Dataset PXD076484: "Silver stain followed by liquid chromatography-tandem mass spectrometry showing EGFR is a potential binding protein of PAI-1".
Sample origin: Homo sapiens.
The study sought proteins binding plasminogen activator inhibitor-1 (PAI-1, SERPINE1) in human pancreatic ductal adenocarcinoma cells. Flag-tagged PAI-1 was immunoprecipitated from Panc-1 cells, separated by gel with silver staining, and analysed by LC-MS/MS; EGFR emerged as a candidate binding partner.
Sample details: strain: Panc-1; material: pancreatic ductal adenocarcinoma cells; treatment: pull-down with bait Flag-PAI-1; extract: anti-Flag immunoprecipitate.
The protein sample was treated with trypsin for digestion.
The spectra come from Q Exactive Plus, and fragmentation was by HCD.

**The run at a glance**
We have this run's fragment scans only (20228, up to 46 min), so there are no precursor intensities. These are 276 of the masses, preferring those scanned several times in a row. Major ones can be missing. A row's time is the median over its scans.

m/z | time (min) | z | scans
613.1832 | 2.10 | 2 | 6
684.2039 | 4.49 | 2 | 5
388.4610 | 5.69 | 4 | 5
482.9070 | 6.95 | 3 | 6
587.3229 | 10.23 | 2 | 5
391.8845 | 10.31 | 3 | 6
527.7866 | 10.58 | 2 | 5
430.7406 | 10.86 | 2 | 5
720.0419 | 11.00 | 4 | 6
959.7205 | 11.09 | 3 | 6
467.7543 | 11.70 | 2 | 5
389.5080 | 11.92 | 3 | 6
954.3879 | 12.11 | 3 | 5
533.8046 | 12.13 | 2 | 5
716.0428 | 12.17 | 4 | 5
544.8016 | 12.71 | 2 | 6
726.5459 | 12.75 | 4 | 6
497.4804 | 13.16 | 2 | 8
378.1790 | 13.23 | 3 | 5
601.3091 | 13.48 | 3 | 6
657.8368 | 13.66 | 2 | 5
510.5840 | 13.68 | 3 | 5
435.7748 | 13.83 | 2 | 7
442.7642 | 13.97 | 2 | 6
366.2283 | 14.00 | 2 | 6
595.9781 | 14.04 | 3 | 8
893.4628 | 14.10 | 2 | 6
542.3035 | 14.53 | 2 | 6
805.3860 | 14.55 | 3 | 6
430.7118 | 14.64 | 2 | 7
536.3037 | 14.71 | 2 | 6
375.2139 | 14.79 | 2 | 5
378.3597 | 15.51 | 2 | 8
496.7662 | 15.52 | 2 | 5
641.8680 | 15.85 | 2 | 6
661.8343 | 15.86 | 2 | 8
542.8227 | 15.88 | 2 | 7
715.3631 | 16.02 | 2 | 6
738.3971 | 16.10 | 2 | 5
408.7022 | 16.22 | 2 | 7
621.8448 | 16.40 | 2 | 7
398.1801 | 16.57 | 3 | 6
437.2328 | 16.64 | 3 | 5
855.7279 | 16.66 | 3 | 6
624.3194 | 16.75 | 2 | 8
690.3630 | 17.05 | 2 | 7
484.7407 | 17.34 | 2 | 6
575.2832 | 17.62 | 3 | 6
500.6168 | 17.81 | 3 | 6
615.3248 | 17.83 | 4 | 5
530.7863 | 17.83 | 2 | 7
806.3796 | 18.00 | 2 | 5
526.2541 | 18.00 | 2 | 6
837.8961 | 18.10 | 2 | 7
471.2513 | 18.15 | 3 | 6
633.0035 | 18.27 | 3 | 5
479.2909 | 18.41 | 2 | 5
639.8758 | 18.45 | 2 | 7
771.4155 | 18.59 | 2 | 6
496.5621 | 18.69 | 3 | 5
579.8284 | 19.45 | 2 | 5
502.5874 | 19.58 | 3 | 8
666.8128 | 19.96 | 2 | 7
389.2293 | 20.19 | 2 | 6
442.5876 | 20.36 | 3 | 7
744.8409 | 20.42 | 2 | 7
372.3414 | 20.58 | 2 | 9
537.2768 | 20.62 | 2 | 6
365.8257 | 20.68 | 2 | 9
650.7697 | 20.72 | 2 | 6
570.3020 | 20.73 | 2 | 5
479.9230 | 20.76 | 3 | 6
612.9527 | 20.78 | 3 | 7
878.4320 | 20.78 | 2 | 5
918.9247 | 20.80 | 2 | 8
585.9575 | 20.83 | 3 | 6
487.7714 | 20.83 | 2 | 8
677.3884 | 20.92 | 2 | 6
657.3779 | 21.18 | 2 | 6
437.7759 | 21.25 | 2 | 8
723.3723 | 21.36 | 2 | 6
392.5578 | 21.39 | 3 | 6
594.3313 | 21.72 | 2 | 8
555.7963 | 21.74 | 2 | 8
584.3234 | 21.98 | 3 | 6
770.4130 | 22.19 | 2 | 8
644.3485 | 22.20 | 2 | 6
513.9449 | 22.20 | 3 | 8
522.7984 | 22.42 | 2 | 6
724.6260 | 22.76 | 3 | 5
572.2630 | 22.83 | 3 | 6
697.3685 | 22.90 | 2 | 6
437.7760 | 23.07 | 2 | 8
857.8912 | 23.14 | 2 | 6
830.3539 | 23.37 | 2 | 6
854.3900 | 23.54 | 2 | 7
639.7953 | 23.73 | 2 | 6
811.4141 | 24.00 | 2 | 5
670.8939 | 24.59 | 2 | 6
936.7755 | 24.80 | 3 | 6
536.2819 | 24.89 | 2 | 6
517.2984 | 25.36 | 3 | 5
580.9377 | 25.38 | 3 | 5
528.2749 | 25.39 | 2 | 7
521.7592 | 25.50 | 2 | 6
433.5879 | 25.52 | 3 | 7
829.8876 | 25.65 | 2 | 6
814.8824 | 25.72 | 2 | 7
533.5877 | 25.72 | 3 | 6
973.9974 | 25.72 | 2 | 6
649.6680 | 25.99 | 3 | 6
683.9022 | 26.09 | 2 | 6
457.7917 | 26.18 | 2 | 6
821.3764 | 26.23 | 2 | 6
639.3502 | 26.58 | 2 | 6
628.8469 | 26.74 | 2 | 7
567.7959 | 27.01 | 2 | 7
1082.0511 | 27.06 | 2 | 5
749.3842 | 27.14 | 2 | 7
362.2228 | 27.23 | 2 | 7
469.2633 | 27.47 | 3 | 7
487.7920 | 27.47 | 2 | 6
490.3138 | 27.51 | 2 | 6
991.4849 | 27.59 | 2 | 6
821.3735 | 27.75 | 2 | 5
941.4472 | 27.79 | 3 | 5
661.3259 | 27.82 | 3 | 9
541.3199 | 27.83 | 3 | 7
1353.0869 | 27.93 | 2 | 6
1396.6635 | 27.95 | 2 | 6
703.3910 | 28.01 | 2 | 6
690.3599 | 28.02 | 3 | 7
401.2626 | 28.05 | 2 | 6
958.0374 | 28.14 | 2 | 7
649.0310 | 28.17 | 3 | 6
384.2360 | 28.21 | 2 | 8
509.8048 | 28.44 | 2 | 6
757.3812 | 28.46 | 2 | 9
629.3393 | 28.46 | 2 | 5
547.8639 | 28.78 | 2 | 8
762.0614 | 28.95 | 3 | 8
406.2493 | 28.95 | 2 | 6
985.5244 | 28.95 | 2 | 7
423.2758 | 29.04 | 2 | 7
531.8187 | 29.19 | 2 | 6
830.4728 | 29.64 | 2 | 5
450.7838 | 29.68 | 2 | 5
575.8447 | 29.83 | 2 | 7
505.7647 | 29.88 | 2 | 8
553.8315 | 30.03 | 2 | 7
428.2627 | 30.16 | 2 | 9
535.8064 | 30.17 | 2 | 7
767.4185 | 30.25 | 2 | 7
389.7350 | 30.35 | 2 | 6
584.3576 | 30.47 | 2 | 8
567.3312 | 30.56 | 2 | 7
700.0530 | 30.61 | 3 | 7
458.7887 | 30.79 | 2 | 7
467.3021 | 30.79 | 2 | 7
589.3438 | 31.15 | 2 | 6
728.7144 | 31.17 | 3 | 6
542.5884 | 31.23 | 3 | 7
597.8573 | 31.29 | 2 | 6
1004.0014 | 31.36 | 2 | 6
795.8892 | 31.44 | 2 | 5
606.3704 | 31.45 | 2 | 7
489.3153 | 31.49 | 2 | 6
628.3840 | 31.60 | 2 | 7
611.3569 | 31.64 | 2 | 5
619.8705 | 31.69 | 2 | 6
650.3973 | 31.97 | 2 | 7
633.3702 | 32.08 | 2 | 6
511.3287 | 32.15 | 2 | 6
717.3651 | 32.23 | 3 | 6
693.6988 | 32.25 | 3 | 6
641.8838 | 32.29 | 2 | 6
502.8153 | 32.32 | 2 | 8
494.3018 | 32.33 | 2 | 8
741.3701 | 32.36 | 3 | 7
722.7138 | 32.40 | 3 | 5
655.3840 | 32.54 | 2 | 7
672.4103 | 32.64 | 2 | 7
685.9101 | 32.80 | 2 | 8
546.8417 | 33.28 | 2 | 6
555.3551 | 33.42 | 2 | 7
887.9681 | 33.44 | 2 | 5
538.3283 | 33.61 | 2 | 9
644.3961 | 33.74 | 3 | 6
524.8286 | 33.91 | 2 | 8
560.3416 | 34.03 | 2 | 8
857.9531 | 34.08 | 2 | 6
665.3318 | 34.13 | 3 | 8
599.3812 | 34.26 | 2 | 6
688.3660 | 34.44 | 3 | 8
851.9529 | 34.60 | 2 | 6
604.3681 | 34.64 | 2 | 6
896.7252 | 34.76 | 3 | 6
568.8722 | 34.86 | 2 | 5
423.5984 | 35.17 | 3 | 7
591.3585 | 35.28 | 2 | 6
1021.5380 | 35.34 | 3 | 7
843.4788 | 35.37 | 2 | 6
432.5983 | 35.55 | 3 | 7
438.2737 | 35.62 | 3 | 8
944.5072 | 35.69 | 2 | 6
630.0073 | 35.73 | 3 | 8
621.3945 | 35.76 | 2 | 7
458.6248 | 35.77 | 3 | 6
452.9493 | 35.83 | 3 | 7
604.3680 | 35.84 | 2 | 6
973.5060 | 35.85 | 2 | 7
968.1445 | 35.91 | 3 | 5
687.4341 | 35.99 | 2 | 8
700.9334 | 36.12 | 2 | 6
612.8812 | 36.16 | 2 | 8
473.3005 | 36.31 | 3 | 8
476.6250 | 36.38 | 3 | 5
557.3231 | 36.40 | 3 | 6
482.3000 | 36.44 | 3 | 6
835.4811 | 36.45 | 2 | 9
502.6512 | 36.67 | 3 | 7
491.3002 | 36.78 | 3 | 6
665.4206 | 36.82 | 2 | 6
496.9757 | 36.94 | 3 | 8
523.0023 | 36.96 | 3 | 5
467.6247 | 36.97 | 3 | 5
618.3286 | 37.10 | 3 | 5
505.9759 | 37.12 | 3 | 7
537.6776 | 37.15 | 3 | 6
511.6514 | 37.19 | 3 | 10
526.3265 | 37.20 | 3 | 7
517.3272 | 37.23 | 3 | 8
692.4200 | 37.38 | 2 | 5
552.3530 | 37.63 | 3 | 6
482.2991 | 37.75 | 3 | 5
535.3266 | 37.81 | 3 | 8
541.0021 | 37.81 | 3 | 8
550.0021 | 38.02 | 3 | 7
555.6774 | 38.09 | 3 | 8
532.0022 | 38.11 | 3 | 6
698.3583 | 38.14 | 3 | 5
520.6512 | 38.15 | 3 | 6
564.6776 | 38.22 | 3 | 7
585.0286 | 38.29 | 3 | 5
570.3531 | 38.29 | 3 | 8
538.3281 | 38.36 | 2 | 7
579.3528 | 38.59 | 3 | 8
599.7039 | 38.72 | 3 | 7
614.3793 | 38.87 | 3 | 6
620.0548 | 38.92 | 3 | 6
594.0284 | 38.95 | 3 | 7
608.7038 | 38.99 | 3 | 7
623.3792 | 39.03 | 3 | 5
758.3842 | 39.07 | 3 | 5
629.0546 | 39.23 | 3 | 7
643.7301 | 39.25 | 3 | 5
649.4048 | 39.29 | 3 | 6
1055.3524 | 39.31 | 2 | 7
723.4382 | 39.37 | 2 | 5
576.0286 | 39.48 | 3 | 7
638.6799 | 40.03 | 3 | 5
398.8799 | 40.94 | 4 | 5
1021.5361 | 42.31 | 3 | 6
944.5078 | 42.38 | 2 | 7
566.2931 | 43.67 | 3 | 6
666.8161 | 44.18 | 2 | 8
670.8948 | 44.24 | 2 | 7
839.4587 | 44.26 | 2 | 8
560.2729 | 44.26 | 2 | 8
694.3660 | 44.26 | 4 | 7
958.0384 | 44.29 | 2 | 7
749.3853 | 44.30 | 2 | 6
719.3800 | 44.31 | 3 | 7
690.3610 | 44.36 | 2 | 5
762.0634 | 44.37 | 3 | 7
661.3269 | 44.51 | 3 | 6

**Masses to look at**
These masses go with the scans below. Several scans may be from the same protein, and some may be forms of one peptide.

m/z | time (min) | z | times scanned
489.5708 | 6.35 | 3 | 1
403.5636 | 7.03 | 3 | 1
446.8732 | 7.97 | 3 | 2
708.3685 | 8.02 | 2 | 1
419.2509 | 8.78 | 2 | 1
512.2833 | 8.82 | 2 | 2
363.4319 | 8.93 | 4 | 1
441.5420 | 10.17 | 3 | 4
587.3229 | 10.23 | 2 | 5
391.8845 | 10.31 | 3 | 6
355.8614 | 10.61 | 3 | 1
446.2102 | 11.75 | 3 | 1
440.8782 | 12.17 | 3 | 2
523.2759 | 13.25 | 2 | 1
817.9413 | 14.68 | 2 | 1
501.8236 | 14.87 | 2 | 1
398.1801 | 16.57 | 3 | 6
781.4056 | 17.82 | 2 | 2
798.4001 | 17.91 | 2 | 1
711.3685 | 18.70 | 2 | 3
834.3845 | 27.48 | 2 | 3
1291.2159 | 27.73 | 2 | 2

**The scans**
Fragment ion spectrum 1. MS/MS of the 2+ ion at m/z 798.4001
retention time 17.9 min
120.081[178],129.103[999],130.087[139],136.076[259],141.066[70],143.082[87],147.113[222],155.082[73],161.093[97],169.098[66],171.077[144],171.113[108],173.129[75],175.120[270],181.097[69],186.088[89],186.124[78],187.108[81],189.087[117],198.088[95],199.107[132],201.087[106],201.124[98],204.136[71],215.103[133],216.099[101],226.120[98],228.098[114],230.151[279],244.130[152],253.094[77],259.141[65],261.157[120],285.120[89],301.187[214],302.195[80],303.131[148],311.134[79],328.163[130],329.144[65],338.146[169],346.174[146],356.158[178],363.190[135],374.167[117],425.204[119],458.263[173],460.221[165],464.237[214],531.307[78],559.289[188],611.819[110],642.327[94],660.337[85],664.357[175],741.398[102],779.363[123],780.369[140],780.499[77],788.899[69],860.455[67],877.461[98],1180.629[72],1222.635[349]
Best match: STGGAPTFNVTVTKTD - good, 90%
Fragment matches:
immonium F 120.081
a2 161.093
b2-H2O 171.077
GGA internal 186.088
b2 189.087
TGG-H2O internal 198.088
TGG internal 216.099
GAP internal 226.120
b3-H2O 228.098
b4-H2O 285.120
b4 303.131
a5 346.174
b5-H2O 356.158
y3 363.190
b5 374.167
PTFN internal 460.221
y4 464.237
PTFNV internal 559.289
y11++ 611.819
PTFNVT internal 660.337
y6 664.357
y8 877.461
y11 1222.635

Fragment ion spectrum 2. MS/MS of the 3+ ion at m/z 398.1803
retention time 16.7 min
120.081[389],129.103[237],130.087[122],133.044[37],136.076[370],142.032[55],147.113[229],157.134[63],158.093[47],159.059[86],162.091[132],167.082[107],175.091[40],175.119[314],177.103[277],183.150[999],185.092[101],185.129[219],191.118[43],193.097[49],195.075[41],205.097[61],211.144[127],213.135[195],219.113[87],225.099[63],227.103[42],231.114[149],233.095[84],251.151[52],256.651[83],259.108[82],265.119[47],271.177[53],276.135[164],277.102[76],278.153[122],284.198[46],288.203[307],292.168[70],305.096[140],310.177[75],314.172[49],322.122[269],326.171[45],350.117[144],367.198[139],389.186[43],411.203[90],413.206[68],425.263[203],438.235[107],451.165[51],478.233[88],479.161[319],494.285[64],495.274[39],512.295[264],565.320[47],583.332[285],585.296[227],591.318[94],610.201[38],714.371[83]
Best match: [+26.0157]-C[+57.0215]YEMASHLR - good, 90%
Fragment matches:
immonium C(cam) 133.044
immonium Y 136.076
y1-NH3 158.093
a1 159.059
y1 175.119
y3++ 213.135
y4++ 256.651
y2-NH3 271.177
y2 288.203
y5++ 292.168
a2 322.122
b2 350.117
y7-H2O++ 413.206
y3 425.263
a3 451.165
b3 479.161
y4-H2O 494.285
y4 512.295
y5-H2O 565.320
y5 583.332
b4 610.201
y6 714.371

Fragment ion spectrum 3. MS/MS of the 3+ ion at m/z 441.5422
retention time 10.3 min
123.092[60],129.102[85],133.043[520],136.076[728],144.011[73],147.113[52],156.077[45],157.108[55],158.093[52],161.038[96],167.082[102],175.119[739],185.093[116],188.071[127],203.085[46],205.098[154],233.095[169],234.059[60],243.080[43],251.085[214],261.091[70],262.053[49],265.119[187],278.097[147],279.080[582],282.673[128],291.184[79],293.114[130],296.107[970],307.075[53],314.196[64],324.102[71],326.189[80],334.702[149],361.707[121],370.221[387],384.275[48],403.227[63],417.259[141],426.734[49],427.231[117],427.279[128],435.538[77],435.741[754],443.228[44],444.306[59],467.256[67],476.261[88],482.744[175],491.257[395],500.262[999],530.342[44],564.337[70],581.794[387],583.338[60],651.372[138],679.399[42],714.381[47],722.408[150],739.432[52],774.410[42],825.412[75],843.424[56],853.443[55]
Best match: C[+57.0215]YEMASHLRR - firm, 99%
Fragment matches:
a1 133.043
immonium Y 136.076
y1-H2O 157.108
y1-NH3 158.093
y1 175.119
MA internal 203.085
EM-CO internal 233.095
EM-H2O internal 243.080
EM internal 261.091
YE-CO internal 265.119
y4-NH3++ 282.673
y4++ 291.184
YE internal 293.114
a2 296.107
y2-NH3 314.196
b2 324.102
y5-NH3++ 326.189
y5++ 334.702
y6-NH3++ 361.707
y6++ 370.221
y7-H2O++ 426.734
y7-NH3++ 427.231
y3-NH3 427.279
precursor-H2O+++ 435.538
y7++ 435.741
y3 444.306
y8-H2O++ 491.257
y8++ 500.262
y4-NH3 564.337
y9++ 581.794
y5-NH3 651.372
y6-NH3 722.408
y6 739.432
y7-NH3 853.443

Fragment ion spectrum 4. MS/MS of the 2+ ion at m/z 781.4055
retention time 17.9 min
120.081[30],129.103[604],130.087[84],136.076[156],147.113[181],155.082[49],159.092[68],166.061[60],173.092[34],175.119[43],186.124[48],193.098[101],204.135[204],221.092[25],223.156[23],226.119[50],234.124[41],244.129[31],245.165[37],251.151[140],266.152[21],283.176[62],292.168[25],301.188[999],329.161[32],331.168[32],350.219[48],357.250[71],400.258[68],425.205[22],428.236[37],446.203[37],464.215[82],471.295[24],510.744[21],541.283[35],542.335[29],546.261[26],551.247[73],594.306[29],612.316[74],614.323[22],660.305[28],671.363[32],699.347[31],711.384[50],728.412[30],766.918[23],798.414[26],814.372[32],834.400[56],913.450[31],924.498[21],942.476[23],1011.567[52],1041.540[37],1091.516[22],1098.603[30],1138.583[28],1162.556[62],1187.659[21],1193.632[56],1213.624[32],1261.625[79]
Best match: GYKDSPSVWAAVPGK - firm, 99%
Fragment matches:
y1-H2O 129.103
y1-NH3 130.087
immonium Y 136.076
y1 147.113
PG internal 155.082
immonium W 159.092
y2-H2O 186.124
a2 193.098
y2 204.135
b2 221.092
KD internal 244.129
y3-H2O 283.176
YK internal 292.168
y3 301.188
WAA internal 329.161
y4 400.258
b4-H2O 446.203
b4 464.215
y5 471.295
b9++ 510.744
y11-NH3++ 541.283
y6 542.335
b10++ 546.261
b5 551.247
PSVWAA internal 612.316
y13++ 671.363
b14-H2O++ 699.347
y7-NH3 711.384
y7 728.412
b8 834.400
y10 1011.567
b10 1091.516
y11 1098.603
b11 1162.556
y12 1213.624
b12 1261.625

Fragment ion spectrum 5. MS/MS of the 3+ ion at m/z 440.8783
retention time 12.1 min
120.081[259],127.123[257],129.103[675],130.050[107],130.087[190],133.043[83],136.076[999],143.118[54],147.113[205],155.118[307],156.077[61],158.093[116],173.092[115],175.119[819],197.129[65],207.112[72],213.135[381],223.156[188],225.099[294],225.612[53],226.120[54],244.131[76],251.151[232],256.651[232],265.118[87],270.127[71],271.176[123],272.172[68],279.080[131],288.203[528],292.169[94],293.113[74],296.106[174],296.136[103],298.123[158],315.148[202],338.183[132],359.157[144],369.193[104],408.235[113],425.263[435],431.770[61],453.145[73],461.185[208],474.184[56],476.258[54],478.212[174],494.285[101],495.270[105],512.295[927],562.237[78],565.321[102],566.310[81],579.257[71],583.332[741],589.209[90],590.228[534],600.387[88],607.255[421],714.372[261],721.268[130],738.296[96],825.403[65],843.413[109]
Relative to scan 2, the neutral mass is about 128.09 Da heavier. Recurring here: scan 2's y2, y3, y3++, y4, y4++, y5, y5++ and y6. Moved by the same mass: scan 2's b2 to 478.212 (b3 here), b3 to 607.255 (b4 here), b4 to 738.296 (b5 here).
Best match: [+26.0157]-KC[+57.0215]YEMASHLR - good, 90%
Fragment matches:
a1 127.123
immonium C(cam) 133.043
immonium Y 136.076
b1 155.118
y1-NH3 158.093
y1 175.119
y3++ 213.135
HL-CO internal 223.156
SH internal 225.099
HL internal 251.151
y4++ 256.651
YE-CO internal 265.118
y2-NH3 271.176
y2 288.203
y5++ 292.169
YE internal 293.113
ASH internal 296.136
b2-NH3 298.123
b2 315.148
SHL internal 338.183
y3-NH3 408.235
y3 425.263
C[+57.0215]YE internal 453.145
b3-NH3 461.185
b3 478.212
y4-H2O 494.285
y4-NH3 495.270
y4 512.295
y5-H2O 565.321
y5-NH3 566.310
a4 579.257
y5 583.332
b4-NH3 590.228
b4 607.255
y6 714.372
b5-NH3 721.268
b5 738.296
y7-H2O 825.403
y7 843.413

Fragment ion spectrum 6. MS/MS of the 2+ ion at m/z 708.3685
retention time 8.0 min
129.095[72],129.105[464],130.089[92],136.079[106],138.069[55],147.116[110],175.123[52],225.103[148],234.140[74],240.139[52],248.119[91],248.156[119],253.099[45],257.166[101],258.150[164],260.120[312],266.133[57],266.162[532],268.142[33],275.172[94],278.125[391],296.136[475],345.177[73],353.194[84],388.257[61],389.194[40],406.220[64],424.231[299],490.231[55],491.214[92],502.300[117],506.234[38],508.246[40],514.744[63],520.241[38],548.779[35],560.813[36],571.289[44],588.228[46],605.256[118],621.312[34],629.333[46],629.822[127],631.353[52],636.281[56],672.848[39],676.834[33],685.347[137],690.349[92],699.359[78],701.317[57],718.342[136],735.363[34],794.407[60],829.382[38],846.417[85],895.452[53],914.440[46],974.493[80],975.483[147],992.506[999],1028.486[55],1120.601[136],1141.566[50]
Best match: ASHKPTYENLQK - firm, 99%
Fragment matches:
HK internal 266.162
a3 268.142
y2 275.172
b3-H2O 278.125
b3 296.136
SHK internal 353.194
y3 388.257
y6-NH3++ 389.194
b4-H2O 406.220
b4 424.231
PTYE internal 491.214
y4 502.300
b9-NH3++ 506.234
b9++ 514.744
YENL internal 520.241
b10++ 571.289
PTYEN internal 605.256
y10++ 629.333
y11++ 672.848
precursor-H2O++ 699.359
PTYENL internal 718.342
y6 794.407
y7 895.452
b8 914.440
y8-H2O 974.493
y8-NH3 975.483
y8 992.506
b9 1028.486
y9 1120.601
b10 1141.566

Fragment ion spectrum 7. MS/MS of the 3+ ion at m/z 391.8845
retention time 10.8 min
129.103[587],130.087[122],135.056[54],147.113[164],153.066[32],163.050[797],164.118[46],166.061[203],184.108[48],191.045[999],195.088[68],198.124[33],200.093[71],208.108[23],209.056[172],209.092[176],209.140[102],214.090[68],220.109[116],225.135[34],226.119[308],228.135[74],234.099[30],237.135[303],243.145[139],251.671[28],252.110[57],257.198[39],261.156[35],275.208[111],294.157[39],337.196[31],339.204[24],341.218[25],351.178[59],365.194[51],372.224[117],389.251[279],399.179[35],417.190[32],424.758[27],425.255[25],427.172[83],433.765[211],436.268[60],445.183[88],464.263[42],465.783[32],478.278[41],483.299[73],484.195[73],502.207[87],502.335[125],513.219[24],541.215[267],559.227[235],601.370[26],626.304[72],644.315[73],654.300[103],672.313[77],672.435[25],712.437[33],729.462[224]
Best match: EGVHGGLINKK plus a sodium ion in place of a proton (+21.982 Da), site not determined - good, 90%
Fragment matches:
y1-H2O 129.103
y1-NH3 130.087
y1 147.113
b2-H2O 191.045
HG internal 195.088
b2 209.056
VH-CO internal 209.140
b4-H2O++ 214.090
IN internal 228.135
VH internal 237.135
NK internal 243.145
y4++ 251.671
HGG internal 252.110
y2-H2O 257.198
y2 275.208
GVH internal 294.157
LIN internal 341.218
GVHG internal 351.178
HGGL internal 365.194
y3-NH3 372.224
y3 389.251
a4 417.190
y8-NH3++ 425.255
b4-H2O 427.172
y8++ 433.765
b4 445.183
y9++ 483.299
b5-H2O 484.195
b5 502.207
y4 502.335
b6-H2O 541.215
b6 559.227
a7 644.315
b7-H2O 654.300
b7 672.313
y6 672.435
y7-NH3 712.437
y7 729.462

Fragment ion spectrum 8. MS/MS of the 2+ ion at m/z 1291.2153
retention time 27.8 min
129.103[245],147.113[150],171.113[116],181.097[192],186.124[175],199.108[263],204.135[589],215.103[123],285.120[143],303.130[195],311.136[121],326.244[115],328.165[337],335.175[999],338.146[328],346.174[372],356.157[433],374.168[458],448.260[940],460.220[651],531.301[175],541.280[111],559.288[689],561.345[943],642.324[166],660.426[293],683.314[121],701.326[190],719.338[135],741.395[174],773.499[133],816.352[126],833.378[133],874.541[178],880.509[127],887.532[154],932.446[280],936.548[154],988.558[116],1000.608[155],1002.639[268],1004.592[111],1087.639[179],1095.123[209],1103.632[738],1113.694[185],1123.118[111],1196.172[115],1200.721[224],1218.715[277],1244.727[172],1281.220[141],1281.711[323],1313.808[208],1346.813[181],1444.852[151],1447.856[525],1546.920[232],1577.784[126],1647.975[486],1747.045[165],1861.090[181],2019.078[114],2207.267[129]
Best match: STGGAPTFNVTVTKTDKTLVLLMGK picked at isotope +2 - firm, 99%
Fragment matches:
y1-H2O 129.103
y1 147.113
PT-CO internal 171.113
PT-H2O internal 181.097
y2-H2O 186.124
PT internal 199.108
y2 204.135
b4-H2O 285.120
b4 303.130
LVL internal 326.244
y3 335.175
a5 346.174
b5-H2O 356.157
b5 374.168
y4 448.260
PTFN internal 460.220
PTFNV internal 559.288
y5 561.345
b8-H2O 701.326
b8 719.338
y7 773.499
b9-NH3 816.352
b9 833.378
y8 874.541
b10 932.446
y9 1002.639
y20-NH3++ 1095.123
y20++ 1103.632
b22++ 1123.118
y23++ 1196.172
y11 1218.715
y12 1346.813
y13 1447.856
y14 1546.920
b16 1577.784
y15 1647.975
y16 1747.045
y17 1861.090
b20 2019.078

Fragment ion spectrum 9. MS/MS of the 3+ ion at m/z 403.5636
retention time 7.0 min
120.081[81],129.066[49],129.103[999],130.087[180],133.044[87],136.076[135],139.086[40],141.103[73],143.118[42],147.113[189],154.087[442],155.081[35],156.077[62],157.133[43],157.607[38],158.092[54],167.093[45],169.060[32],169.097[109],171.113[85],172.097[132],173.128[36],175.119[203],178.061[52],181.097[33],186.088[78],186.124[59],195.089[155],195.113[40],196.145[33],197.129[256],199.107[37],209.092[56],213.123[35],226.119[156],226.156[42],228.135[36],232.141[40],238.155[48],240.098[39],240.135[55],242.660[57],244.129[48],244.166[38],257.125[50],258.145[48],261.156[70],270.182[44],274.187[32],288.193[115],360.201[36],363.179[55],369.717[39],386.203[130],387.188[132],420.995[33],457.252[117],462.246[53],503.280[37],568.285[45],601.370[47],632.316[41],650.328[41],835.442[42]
Best match: GKEGVHGGLINK - good, 90%
Fragment matches:
y1-H2O 129.103
y1-NH3 130.087
y1 147.113
b2-NH3 169.097
b2 186.124
y2-NH3 244.129
y4++ 244.166
y2 261.156
y7++ 369.717
y10-H2O++ 503.280
y6 601.370
b9 835.442

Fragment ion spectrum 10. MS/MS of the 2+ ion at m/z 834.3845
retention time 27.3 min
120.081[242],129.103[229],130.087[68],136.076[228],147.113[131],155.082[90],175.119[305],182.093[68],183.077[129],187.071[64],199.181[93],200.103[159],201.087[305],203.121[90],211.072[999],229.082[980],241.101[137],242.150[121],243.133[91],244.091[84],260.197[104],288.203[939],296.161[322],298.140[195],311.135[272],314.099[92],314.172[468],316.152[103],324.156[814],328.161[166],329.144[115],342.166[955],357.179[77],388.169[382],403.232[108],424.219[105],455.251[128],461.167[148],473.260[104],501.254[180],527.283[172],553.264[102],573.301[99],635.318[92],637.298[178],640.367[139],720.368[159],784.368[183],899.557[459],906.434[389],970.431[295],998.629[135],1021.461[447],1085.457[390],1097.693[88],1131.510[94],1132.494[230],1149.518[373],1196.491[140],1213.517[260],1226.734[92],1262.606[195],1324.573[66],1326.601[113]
Best match: [+26.0157]-DSLLQDGEFSM[+15.9949]DLR - good, 90%
Fragment matches:
immonium F 120.081
y1 175.119
GE internal 187.071
a2 201.087
b2-H2O 211.072
b2 229.082
LQ internal 242.150
QD internal 244.091
y2 288.203
a3 314.172
b3-H2O 324.156
b3 342.166
LQD internal 357.179
y3 403.232
b4 455.251
y5-CH4SO 573.301
y5 637.298
y6-CH4SO 720.368
y6 784.368
y8-CH4SO 906.434
y8 970.431
y9-CH4SO 1021.461
y9 1085.457
y10-CH4SO 1149.518
y10-NH3 1196.491
y10 1213.517
y11-CH4SO 1262.606
y11 1326.601

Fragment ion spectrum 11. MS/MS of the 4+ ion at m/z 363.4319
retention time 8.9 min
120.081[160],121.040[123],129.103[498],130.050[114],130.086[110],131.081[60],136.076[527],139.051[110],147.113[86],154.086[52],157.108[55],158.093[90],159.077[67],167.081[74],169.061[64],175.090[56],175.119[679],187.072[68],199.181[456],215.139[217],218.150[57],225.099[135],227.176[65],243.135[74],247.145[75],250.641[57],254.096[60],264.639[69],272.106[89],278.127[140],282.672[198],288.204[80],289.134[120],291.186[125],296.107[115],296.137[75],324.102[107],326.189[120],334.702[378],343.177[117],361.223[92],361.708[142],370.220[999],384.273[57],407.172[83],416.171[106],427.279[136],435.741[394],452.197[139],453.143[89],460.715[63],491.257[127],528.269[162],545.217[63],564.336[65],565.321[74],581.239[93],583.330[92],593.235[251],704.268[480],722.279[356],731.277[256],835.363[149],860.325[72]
Against scan 3, the neutral mass is about 128.09 Da heavier. Shared peaks include that scan's y1, y4++, y5++, y6++ and y7++. Shifted by that mass: that scan's b2 to 452.197 (b3 here).
Best match: KC[+57.0215]YEMASHLRR - firm, 99%
Fragment matches:
AS-CO internal 131.081
immonium Y 136.076
y1-H2O 157.108
y1-NH3 158.093
AS internal 159.077
y1 175.119
SH internal 225.099
b2-NH3 272.106
ASH-H2O internal 278.127
y4-NH3++ 282.672
b2 289.134
y4++ 291.186
C[+57.0215]Y-CO internal 296.107
ASH internal 296.137
C[+57.0215]Y internal 324.102
y5-NH3++ 326.189
y5++ 334.702
y6-NH3++ 361.708
y6++ 370.220
y3-NH3 427.279
y7++ 435.741
b3 452.197
C[+57.0215]YE internal 453.143
y8-H2O++ 491.257
y4-NH3 564.336
b4 581.239

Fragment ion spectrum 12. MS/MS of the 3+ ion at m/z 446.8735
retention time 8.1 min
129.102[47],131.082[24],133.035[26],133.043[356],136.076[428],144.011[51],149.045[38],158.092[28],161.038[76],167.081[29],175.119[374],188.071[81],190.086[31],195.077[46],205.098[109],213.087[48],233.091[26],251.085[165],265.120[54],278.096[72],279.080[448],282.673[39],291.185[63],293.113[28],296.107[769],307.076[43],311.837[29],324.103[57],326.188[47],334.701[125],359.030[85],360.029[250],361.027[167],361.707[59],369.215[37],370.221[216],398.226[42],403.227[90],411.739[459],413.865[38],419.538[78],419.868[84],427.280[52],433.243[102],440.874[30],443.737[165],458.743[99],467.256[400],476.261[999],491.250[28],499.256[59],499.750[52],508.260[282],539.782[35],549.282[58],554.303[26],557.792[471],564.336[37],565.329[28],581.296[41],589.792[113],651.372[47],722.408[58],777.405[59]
Against scan 3, the neutral mass is about 15.99 Da heavier. The peaks in common include that scan's b2, y1, y4++, y5++ and y6++. Moved by the same mass, divided by the ion's charge: scan 3's y7++ to 443.737, y8++ to 508.260, y9++ to 589.792.
Best match: C[+57.0215]YEM[+15.9949]ASHLRR - firm, 99%
Fragment matches:
a1 133.043
immonium Y 136.076
y1-NH3 158.092
y1 175.119
YE-CO internal 265.120
y4-NH3++ 282.673
y4++ 291.185
YE internal 293.113
a2 296.107
b2 324.103
y5-NH3++ 326.188
y5++ 334.701
y6-NH3++ 361.707
y6++ 370.221
y7-CH4SO++ 411.739
y3-NH3 427.280
precursor-H2O+++ 440.874
y7++ 443.737
y8-CH4SO++ 476.261
y8-H2O++ 499.256
y8-NH3++ 499.750
y8++ 508.260
y9-CH4SO++ 557.792
y4-NH3 564.336
y9++ 589.792
y5-NH3 651.372
y6-NH3 722.408

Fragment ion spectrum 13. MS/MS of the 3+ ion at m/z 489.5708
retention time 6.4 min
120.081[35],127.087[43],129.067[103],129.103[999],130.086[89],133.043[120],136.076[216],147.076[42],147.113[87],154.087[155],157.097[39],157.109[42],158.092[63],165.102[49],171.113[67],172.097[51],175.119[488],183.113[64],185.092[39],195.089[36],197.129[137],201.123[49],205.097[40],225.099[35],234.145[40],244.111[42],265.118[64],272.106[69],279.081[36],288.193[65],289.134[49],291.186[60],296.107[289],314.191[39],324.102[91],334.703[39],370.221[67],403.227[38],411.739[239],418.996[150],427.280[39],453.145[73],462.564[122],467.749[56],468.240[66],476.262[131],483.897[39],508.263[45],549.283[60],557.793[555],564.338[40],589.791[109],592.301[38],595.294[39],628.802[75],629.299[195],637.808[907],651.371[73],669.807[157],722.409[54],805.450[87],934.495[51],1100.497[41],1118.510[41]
Compared with scan 11, the neutral mass is about 15.99 Da heavier. Shared peaks include scan 11's b2, y1, y4++, y5++ and y6++.
Best match: KC[+57.0215]YEM[+15.9949]ASHLRR - firm, 99%
Fragment matches:
immonium C(cam) 133.043
immonium Y 136.076
y1-H2O 157.109
y1-NH3 158.092
y1 175.119
b2-NH3 272.106
b2 289.134
y4++ 291.186
y2-NH3 314.191
y5++ 334.703
y6++ 370.221
y3-NH3 427.280
C[+57.0215]YE internal 453.145
precursor-CH4SO+++ 468.240
y8-CH4SO++ 476.262
precursor-NH3+++ 483.897
y8++ 508.263
y9-CH4SO++ 557.793
y4-NH3 564.338
y9++ 589.791
y10-CH4SO++ 637.808
y5-NH3 651.371
y10++ 669.807
y6-NH3 722.409

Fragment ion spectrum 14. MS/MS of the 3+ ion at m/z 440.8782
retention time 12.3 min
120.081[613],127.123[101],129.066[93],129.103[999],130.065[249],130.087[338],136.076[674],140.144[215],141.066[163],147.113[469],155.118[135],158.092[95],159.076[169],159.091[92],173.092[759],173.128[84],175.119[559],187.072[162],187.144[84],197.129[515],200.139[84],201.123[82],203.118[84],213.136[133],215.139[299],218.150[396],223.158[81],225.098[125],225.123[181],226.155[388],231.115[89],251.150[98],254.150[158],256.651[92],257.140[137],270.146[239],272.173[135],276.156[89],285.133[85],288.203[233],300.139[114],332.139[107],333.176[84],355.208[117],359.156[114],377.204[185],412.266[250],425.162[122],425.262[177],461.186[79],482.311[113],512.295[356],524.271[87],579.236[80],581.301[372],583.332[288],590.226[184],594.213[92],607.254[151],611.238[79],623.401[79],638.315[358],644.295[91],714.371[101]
The same precursor as scan 5 and at about the same time. Shared peaks include scan 5's y1, y2, y3, y3++, y4, y4++, y5 and y6.
Best match: [+26.0157]-KC[+57.0215]YEMASHLR - tentative, 60%
Fragment matches:
a1 127.123
immonium Y 136.076
b1 155.118
y1-NH3 158.092
y1 175.119
y3++ 213.136
y4++ 256.651
y2 288.203
y3 425.262
b3-NH3 461.186
y4 512.295
y5 583.332
b4-NH3 590.226
b4 607.254
y6 714.371

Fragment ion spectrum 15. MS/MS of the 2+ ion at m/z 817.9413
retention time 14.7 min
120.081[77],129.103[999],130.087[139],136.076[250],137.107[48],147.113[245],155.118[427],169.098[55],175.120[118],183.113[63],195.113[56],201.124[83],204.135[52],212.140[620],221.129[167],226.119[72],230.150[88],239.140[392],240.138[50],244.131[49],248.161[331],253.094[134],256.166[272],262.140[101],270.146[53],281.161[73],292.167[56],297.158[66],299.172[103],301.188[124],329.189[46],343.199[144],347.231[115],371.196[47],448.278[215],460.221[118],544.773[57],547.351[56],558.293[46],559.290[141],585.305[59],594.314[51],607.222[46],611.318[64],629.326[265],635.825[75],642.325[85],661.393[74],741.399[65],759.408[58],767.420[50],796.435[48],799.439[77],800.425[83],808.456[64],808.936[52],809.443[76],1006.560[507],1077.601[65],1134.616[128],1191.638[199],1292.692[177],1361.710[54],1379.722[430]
Best match: [+26.0157]-TKSTGGAPTFNVTVTK - tentative, 45%
Fragment matches:
immonium F 120.081
y1-H2O 129.103
y1-NH3 130.087
y1 147.113
AP internal 169.098
VT-H2O internal 183.113
VT internal 201.124
GAP internal 226.119
y2-H2O 230.150
b2-NH3 239.140
y2 248.161
b2 256.166
APT internal 270.146
b3 343.199
y3 347.231
y4 448.278
PTFN internal 460.221
b11++ 544.773
y5 547.351
b6 558.293
PTFNV internal 559.290
b12-H2O++ 585.305
b12++ 594.314
b7-H2O 611.318
b7 629.326
b13-H2O++ 635.825
y6 661.393
y7 808.456
precursor-H2O++ 808.936
precursor-H2O++ M+1 809.443
y9 1006.560
y10 1077.601
y11 1134.616
y12 1191.638
y13 1292.692
y14-H2O 1361.710
y14 1379.722

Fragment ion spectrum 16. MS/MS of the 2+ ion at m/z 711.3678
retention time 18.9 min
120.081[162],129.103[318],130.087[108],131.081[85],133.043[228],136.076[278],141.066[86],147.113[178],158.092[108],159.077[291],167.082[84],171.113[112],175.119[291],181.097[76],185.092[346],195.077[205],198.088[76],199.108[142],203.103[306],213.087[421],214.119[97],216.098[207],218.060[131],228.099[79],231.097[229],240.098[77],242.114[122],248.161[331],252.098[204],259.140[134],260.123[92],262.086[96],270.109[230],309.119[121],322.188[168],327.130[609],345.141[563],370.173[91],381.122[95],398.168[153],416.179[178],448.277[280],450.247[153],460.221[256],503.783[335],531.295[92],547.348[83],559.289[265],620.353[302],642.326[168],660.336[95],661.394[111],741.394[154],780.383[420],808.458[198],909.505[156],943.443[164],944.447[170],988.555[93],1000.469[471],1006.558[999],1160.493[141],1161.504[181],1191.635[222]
Best match: [+42.0106]-STGGAPTFNVTVTK - good, 85%
Fragment matches:
immonium F 120.081
y1-H2O 129.103
y1-NH3 130.087
TG-CO internal 131.081
TG-H2O internal 141.066
y1 147.113
TG internal 159.077
PT-CO internal 171.113
PT-H2O internal 181.097
TGG-H2O internal 198.088
PT internal 199.108
a2 203.103
b2-H2O 213.087
NV internal 214.119
TGG internal 216.098
b2 231.097
y2 248.161
a3 260.123
b3-H2O 270.109
b4-H2O 327.130
b4 345.141
b5-H2O 398.168
b5 416.179
y4 448.277
PTFN internal 460.221
y9++ 503.783
y5 547.348
PTFNV internal 559.289
PTFNVT internal 660.336
y6 661.394
y7 808.458
y8 909.505
y9-H2O 988.555
y9 1006.558
y12 1191.635

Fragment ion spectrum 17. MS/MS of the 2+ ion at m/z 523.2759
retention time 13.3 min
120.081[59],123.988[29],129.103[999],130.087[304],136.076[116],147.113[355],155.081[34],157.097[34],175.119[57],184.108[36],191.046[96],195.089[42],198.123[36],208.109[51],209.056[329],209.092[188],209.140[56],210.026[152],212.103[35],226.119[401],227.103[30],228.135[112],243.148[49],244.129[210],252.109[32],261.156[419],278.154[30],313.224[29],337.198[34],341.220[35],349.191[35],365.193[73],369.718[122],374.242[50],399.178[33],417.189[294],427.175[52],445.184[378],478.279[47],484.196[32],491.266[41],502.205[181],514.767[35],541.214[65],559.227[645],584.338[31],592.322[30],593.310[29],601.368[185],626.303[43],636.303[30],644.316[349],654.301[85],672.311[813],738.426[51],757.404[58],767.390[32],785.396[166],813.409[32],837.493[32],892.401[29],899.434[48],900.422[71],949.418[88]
Compared with scan 7, this peptide measures about 128.09 Da lighter. Shared peaks include scan 7's b2, b4, b5, b6, b7 and y1. Moved by the same mass, divided by the ion's charge: scan 7's y3 to 261.156 (y2 here), y4 to 374.242 (y3 here), y7 to 601.368 (y6 here), y8++ to 369.718 (y7++ here).
Best match: EGVHGGLINK with a sodium ion in place of a proton (+21.982 Da); the site is not settled - good, 90%
Fragment matches:
y1-H2O 129.103
y1-NH3 130.087
y1 147.113
GV internal 157.097
b2-H2O 191.046
HG internal 195.089
b2 209.056
IN internal 228.135
y2-H2O 243.148
y2-NH3 244.129
HGG internal 252.109
y2 261.156
LIN internal 341.220
HGGL internal 365.193
y7++ 369.718
y3 374.242
a4 417.189
b4-H2O 427.175
b4 445.184
b5-H2O 484.196
b5 502.205
precursor-NH3++ 514.767
b6-H2O 541.214
b6 559.227
y6-NH3 584.338
y6 601.368
a7 644.316
b7-H2O 654.301
b7 672.311
y7 738.426
a8 757.404
b8-H2O 767.390
b8 785.396
y8 837.493
b9 899.434

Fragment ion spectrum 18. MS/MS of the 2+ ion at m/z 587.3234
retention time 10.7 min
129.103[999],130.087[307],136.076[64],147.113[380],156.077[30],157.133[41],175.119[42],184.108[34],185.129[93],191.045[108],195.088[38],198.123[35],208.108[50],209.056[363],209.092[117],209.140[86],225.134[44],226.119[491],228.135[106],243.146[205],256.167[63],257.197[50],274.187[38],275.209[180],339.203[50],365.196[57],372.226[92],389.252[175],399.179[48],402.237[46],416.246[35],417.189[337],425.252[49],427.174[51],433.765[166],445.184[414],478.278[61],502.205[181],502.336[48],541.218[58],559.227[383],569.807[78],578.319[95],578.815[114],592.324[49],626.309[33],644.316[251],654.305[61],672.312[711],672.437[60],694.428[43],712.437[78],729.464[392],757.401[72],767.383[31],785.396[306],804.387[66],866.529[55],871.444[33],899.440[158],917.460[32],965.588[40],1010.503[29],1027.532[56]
Same neutral mass as scan 7, in a different charge state and at about the same time. The peaks in common include that scan's b7, y1, y2, y3, y4, y6, y7 and y8++.
Best match: EGVHGGLINKK with a sodium ion in place of a proton (+21.982 Da); the site is not settled - good, 90%
Fragment matches:
y1-H2O 129.103
y1-NH3 130.087
y1 147.113
b2-H2O 191.045
HG internal 195.088
b2 209.056
IN internal 228.135
NK internal 243.146
y2-H2O 257.197
y2 275.209
HGGL internal 365.196
y3-NH3 372.226
y3 389.252
a4 417.189
y8-NH3++ 425.252
b4-H2O 427.174
y8++ 433.765
b4 445.184
b5 502.205
y4 502.336
b6-H2O 541.218
b6 559.227
precursor-H2O++ 578.319
precursor-NH3++ 578.815
a7 644.316
b7-H2O 654.305
b7 672.312
y6 672.437
y7-NH3 712.437
y7 729.464
a8 757.401
b8-H2O 767.383
b8 785.396
y8 866.529
a9 871.444
b9 899.440
y9 965.588
b10-NH3 1010.503
b10 1027.532

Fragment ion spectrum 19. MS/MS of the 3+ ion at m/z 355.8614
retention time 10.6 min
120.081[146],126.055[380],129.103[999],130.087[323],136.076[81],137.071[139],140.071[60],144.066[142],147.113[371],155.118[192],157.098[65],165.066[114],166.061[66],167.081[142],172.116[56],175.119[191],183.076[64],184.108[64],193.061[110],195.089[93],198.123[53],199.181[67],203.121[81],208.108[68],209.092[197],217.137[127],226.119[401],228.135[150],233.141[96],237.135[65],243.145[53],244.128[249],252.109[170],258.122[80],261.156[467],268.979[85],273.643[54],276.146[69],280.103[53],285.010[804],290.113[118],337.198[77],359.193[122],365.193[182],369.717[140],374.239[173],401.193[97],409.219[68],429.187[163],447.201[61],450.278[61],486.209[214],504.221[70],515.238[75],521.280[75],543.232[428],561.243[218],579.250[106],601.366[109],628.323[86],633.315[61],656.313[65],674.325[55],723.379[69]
Against scan 17, the neutral mass is about 20.03 Da heavier. The peaks in common include scan 17's y1, y2, y3, y6 and y7++. Moved by the same mass: that scan's b6 to 579.250.
Best match: [+42.0106]-EGVHGGLINK - fair, 80%
Fragment matches:
y1-H2O 129.103
y1-NH3 130.087
a1 144.066
y1 147.113
GGL internal 228.135
y2-H2O 243.145
y2-NH3 244.128
HGG internal 252.109
y2 261.156
HGGL internal 365.193
y7++ 369.717
y3 374.239
b4-H2O 447.201
b5-H2O 504.221
b6-H2O 561.243
b6 579.250
y6 601.366
b7-H2O 674.325

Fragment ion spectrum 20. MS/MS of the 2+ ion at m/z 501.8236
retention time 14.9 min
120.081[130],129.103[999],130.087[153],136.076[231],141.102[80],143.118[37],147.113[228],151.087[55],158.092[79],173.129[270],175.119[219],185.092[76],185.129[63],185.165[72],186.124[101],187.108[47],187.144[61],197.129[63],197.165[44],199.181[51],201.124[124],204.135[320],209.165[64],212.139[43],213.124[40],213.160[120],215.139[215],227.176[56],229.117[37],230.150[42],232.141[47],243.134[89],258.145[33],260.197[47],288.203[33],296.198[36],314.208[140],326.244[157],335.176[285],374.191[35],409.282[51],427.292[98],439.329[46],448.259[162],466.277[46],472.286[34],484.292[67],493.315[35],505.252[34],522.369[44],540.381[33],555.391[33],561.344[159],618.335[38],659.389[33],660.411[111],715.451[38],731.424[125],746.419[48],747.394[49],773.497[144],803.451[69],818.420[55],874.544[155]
Best match: KTLVLLMGK - firm, 99%
Fragment matches:
y1-H2O 129.103
y1-NH3 130.087
y1 147.113
y2-H2O 186.124
y2-NH3 187.108
y2 204.135
b2-H2O 212.139
b2-NH3 213.124
b2 230.150
TLV-H2O internal 296.198
TLV internal 314.208
LVL internal 326.244
y3 335.176
TLVL internal 427.292
LVLL internal 439.329
y4 448.259
precursor-NH3++ 493.315
b5 555.391
y5 561.344
y6 660.411
y7 773.497
y8 874.544

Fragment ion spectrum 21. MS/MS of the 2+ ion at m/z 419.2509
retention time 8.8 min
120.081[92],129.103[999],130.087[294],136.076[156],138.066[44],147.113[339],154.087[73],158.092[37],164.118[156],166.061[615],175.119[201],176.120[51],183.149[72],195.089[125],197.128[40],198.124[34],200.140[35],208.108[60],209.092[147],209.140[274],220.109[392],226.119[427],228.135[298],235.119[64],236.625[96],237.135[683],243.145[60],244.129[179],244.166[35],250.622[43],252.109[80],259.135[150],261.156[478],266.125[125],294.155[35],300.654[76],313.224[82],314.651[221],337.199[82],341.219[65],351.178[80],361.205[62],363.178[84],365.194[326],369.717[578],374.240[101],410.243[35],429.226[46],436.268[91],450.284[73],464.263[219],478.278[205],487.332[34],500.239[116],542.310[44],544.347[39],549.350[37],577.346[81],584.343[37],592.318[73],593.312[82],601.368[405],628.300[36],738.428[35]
Compared with scan 9, this peptide measures about 371.18 Da lighter. Shared peaks include scan 9's y1, y2, y4++, y6 and y7++. Moved by the same mass: scan 9's b9 to 464.263 (b5 here).
Best match: VHGGLINK - firm, 99%
Fragment matches:
y1-H2O 129.103
y1-NH3 130.087
y1 147.113
a2 209.140
GGL internal 228.135
b2 237.135
y2-H2O 243.145
y2-NH3 244.129
y4++ 244.166
HGG internal 252.109
y2 261.156
b3 294.155
LIN internal 341.219
b4 351.178
y7-NH3++ 361.205
HGGL internal 365.194
y7++ 369.717
y3 374.240
precursor-H2O++ 410.243
a5 436.268
b5 464.263
y5 544.347
a6 549.350
b6 577.346
y6-NH3 584.343
y6 601.368
y7 738.428

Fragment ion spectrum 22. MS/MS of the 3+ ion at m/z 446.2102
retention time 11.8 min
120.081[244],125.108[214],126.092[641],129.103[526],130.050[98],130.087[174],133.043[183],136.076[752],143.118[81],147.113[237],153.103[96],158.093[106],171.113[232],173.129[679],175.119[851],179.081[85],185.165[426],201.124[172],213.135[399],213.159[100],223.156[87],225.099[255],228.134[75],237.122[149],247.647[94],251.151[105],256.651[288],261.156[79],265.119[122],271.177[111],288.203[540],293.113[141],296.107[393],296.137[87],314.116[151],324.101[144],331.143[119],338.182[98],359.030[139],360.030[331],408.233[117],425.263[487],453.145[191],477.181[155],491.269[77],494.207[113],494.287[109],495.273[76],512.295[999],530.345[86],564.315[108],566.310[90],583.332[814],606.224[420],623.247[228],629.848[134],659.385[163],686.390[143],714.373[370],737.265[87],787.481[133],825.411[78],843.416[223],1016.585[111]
Compared with scan 5, the neutral mass is about 16.00 Da heavier. The peaks in common include that scan's y2, y3, y3++, y4, y4++, y5, y6 and y7. Shifted by that mass: that scan's b1 to 171.113, b2 to 331.143, b3 to 494.207, b4 to 623.247.
Best match: [+42.0106]-KC[+57.0215]YEMASHLR - good, 90%
Fragment matches:
immonium C(cam) 133.043
immonium Y 136.076
a1 143.118
y1-NH3 158.093
b1 171.113
y1 175.119
y3++ 213.135
HL-CO internal 223.156
SH internal 225.099
y4-H2O++ 247.647
HL internal 251.151
y4++ 256.651
YE-CO internal 265.119
y2-NH3 271.177
y2 288.203
YE internal 293.113
C[+57.0215]Y-CO internal 296.107
ASH internal 296.137
b2-NH3 314.116
C[+57.0215]Y internal 324.101
b2 331.143
SHL internal 338.182
y3-NH3 408.233
y3 425.263
C[+57.0215]YE internal 453.145
b3-NH3 477.181
b3 494.207
y4-H2O 494.287
y4-NH3 495.273
y4 512.295
y5-NH3 566.310
y5 583.332
b4-NH3 606.224
b4 623.247
y6 714.373
b5-NH3 737.265
y7-H2O 825.411
y7 843.416

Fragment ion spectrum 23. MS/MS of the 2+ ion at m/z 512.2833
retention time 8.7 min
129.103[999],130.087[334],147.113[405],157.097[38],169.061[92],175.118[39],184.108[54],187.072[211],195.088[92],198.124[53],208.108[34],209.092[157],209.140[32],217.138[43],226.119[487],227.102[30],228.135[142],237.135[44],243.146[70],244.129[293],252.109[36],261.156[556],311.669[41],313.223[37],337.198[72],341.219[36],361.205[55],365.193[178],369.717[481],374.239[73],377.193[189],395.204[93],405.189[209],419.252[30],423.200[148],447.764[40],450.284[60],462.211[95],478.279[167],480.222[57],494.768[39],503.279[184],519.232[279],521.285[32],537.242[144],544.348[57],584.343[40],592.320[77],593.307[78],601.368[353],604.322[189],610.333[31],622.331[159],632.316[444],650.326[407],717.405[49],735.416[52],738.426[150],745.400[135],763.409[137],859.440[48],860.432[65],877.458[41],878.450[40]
Against scan 17, the neutral mass is about 21.99 Da lighter. Shared peaks include scan 17's y1, y2, y3, y6, y7 and y7++. Shifted by that mass: that scan's b2 to 187.072, b4 to 423.200, b5 to 480.222, b6 to 537.242, b7 to 650.326.
Best match: EGVHGGLINK - firm, 99%
Fragment matches:
y1-H2O 129.103
y1-NH3 130.087
y1 147.113
GV internal 157.097
b2-H2O 169.061
b2 187.072
HG internal 195.088
VH-CO internal 209.140
IN internal 228.135
VH internal 237.135
y2-H2O 243.146
y2-NH3 244.129
HGG internal 252.109
y2 261.156
LIN internal 341.219
y7-NH3++ 361.205
HGGL internal 365.193
y7++ 369.717
y3 374.239
a4 395.204
b4-H2O 405.189
y8++ 419.252
b4 423.200
y9++ 447.764
b5-H2O 462.211
b5 480.222
precursor-H2O++ 503.279
b6-H2O 519.232
b6 537.242
y5 544.348
y6-NH3 584.343
y6 601.368
a7 622.331
b7-H2O 632.316
b7 650.326
a8 735.416
y7 738.426
b8-H2O 745.400
b8 763.409
b9-H2O 859.440
b9-NH3 860.432
b9 877.458

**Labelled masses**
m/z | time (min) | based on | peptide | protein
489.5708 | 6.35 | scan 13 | KC[+57.0215]YEM[+15.9949]ASHLRR | PFN1
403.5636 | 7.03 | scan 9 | GKEGVHGGLINK | PFN1
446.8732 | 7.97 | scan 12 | C[+57.0215]YEM[+15.9949]ASHLRR | PFN1
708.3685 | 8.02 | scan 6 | ASHKPTYENLQK | OARD1
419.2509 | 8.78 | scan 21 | VHGGLINK | PFN1 (or a close relative)
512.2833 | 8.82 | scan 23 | EGVHGGLINK | PFN1
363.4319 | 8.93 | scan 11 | KC[+57.0215]YEMASHLRR | PFN1
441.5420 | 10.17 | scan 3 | C[+57.0215]YEMASHLRR | PFN1
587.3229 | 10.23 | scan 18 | EGVHGGLINKK, carrying a sodium ion in place of a proton (+21.982 Da) at an undetermined site | PFN1
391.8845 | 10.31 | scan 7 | EGVHGGLINKK plus a sodium ion in place of a proton (+21.982 Da), site not determined | PFN1
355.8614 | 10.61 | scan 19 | [+42.0106]-EGVHGGLINK (uncertain) | PFN1, if the peptide is right
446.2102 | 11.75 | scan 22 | [+42.0106]-KC[+57.0215]YEMASHLR | PFN1
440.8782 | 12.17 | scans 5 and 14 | [+26.0157]-KC[+57.0215]YEMASHLR | PFN1
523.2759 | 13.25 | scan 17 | EGVHGGLINK plus a sodium ion in place of a proton (+21.982 Da), site not determined | PFN1
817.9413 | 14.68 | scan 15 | [+26.0157]-TKSTGGAPTFNVTVTK (only a guess) | PFN1, if the peptide is right
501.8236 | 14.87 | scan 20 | KTLVLLMGK | PFN1
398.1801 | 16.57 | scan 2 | [+26.0157]-C[+57.0215]YEMASHLR | PFN1
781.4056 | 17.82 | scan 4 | GYKDSPSVWAAVPGK | PFN1
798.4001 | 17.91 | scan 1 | STGGAPTFNVTVTKTD | PFN1
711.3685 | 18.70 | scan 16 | [+42.0106]-STGGAPTFNVTVTK | PFN1
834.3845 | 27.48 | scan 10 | [+26.0157]-DSLLQDGEFSM[+15.9949]DLR | PFN1
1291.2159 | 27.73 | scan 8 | STGGAPTFNVTVTKTDKTLVLLMGK picked at isotope +2 | PFN1

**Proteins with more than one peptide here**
- Scans 1, 2, 3, 4, 5, 7, 8, 9, 10, 11, 12, 13, 16, 17, 18, 20, 21, 22 and 23: 14 peptides of Profilin-1 (PFN1, P07737). These scans cover residues 24-38, 76-89 and 92-137 of its 140 residues. 1 of the peptides could also come from a close relative. Scans 14, 15 and 19 may belong here too.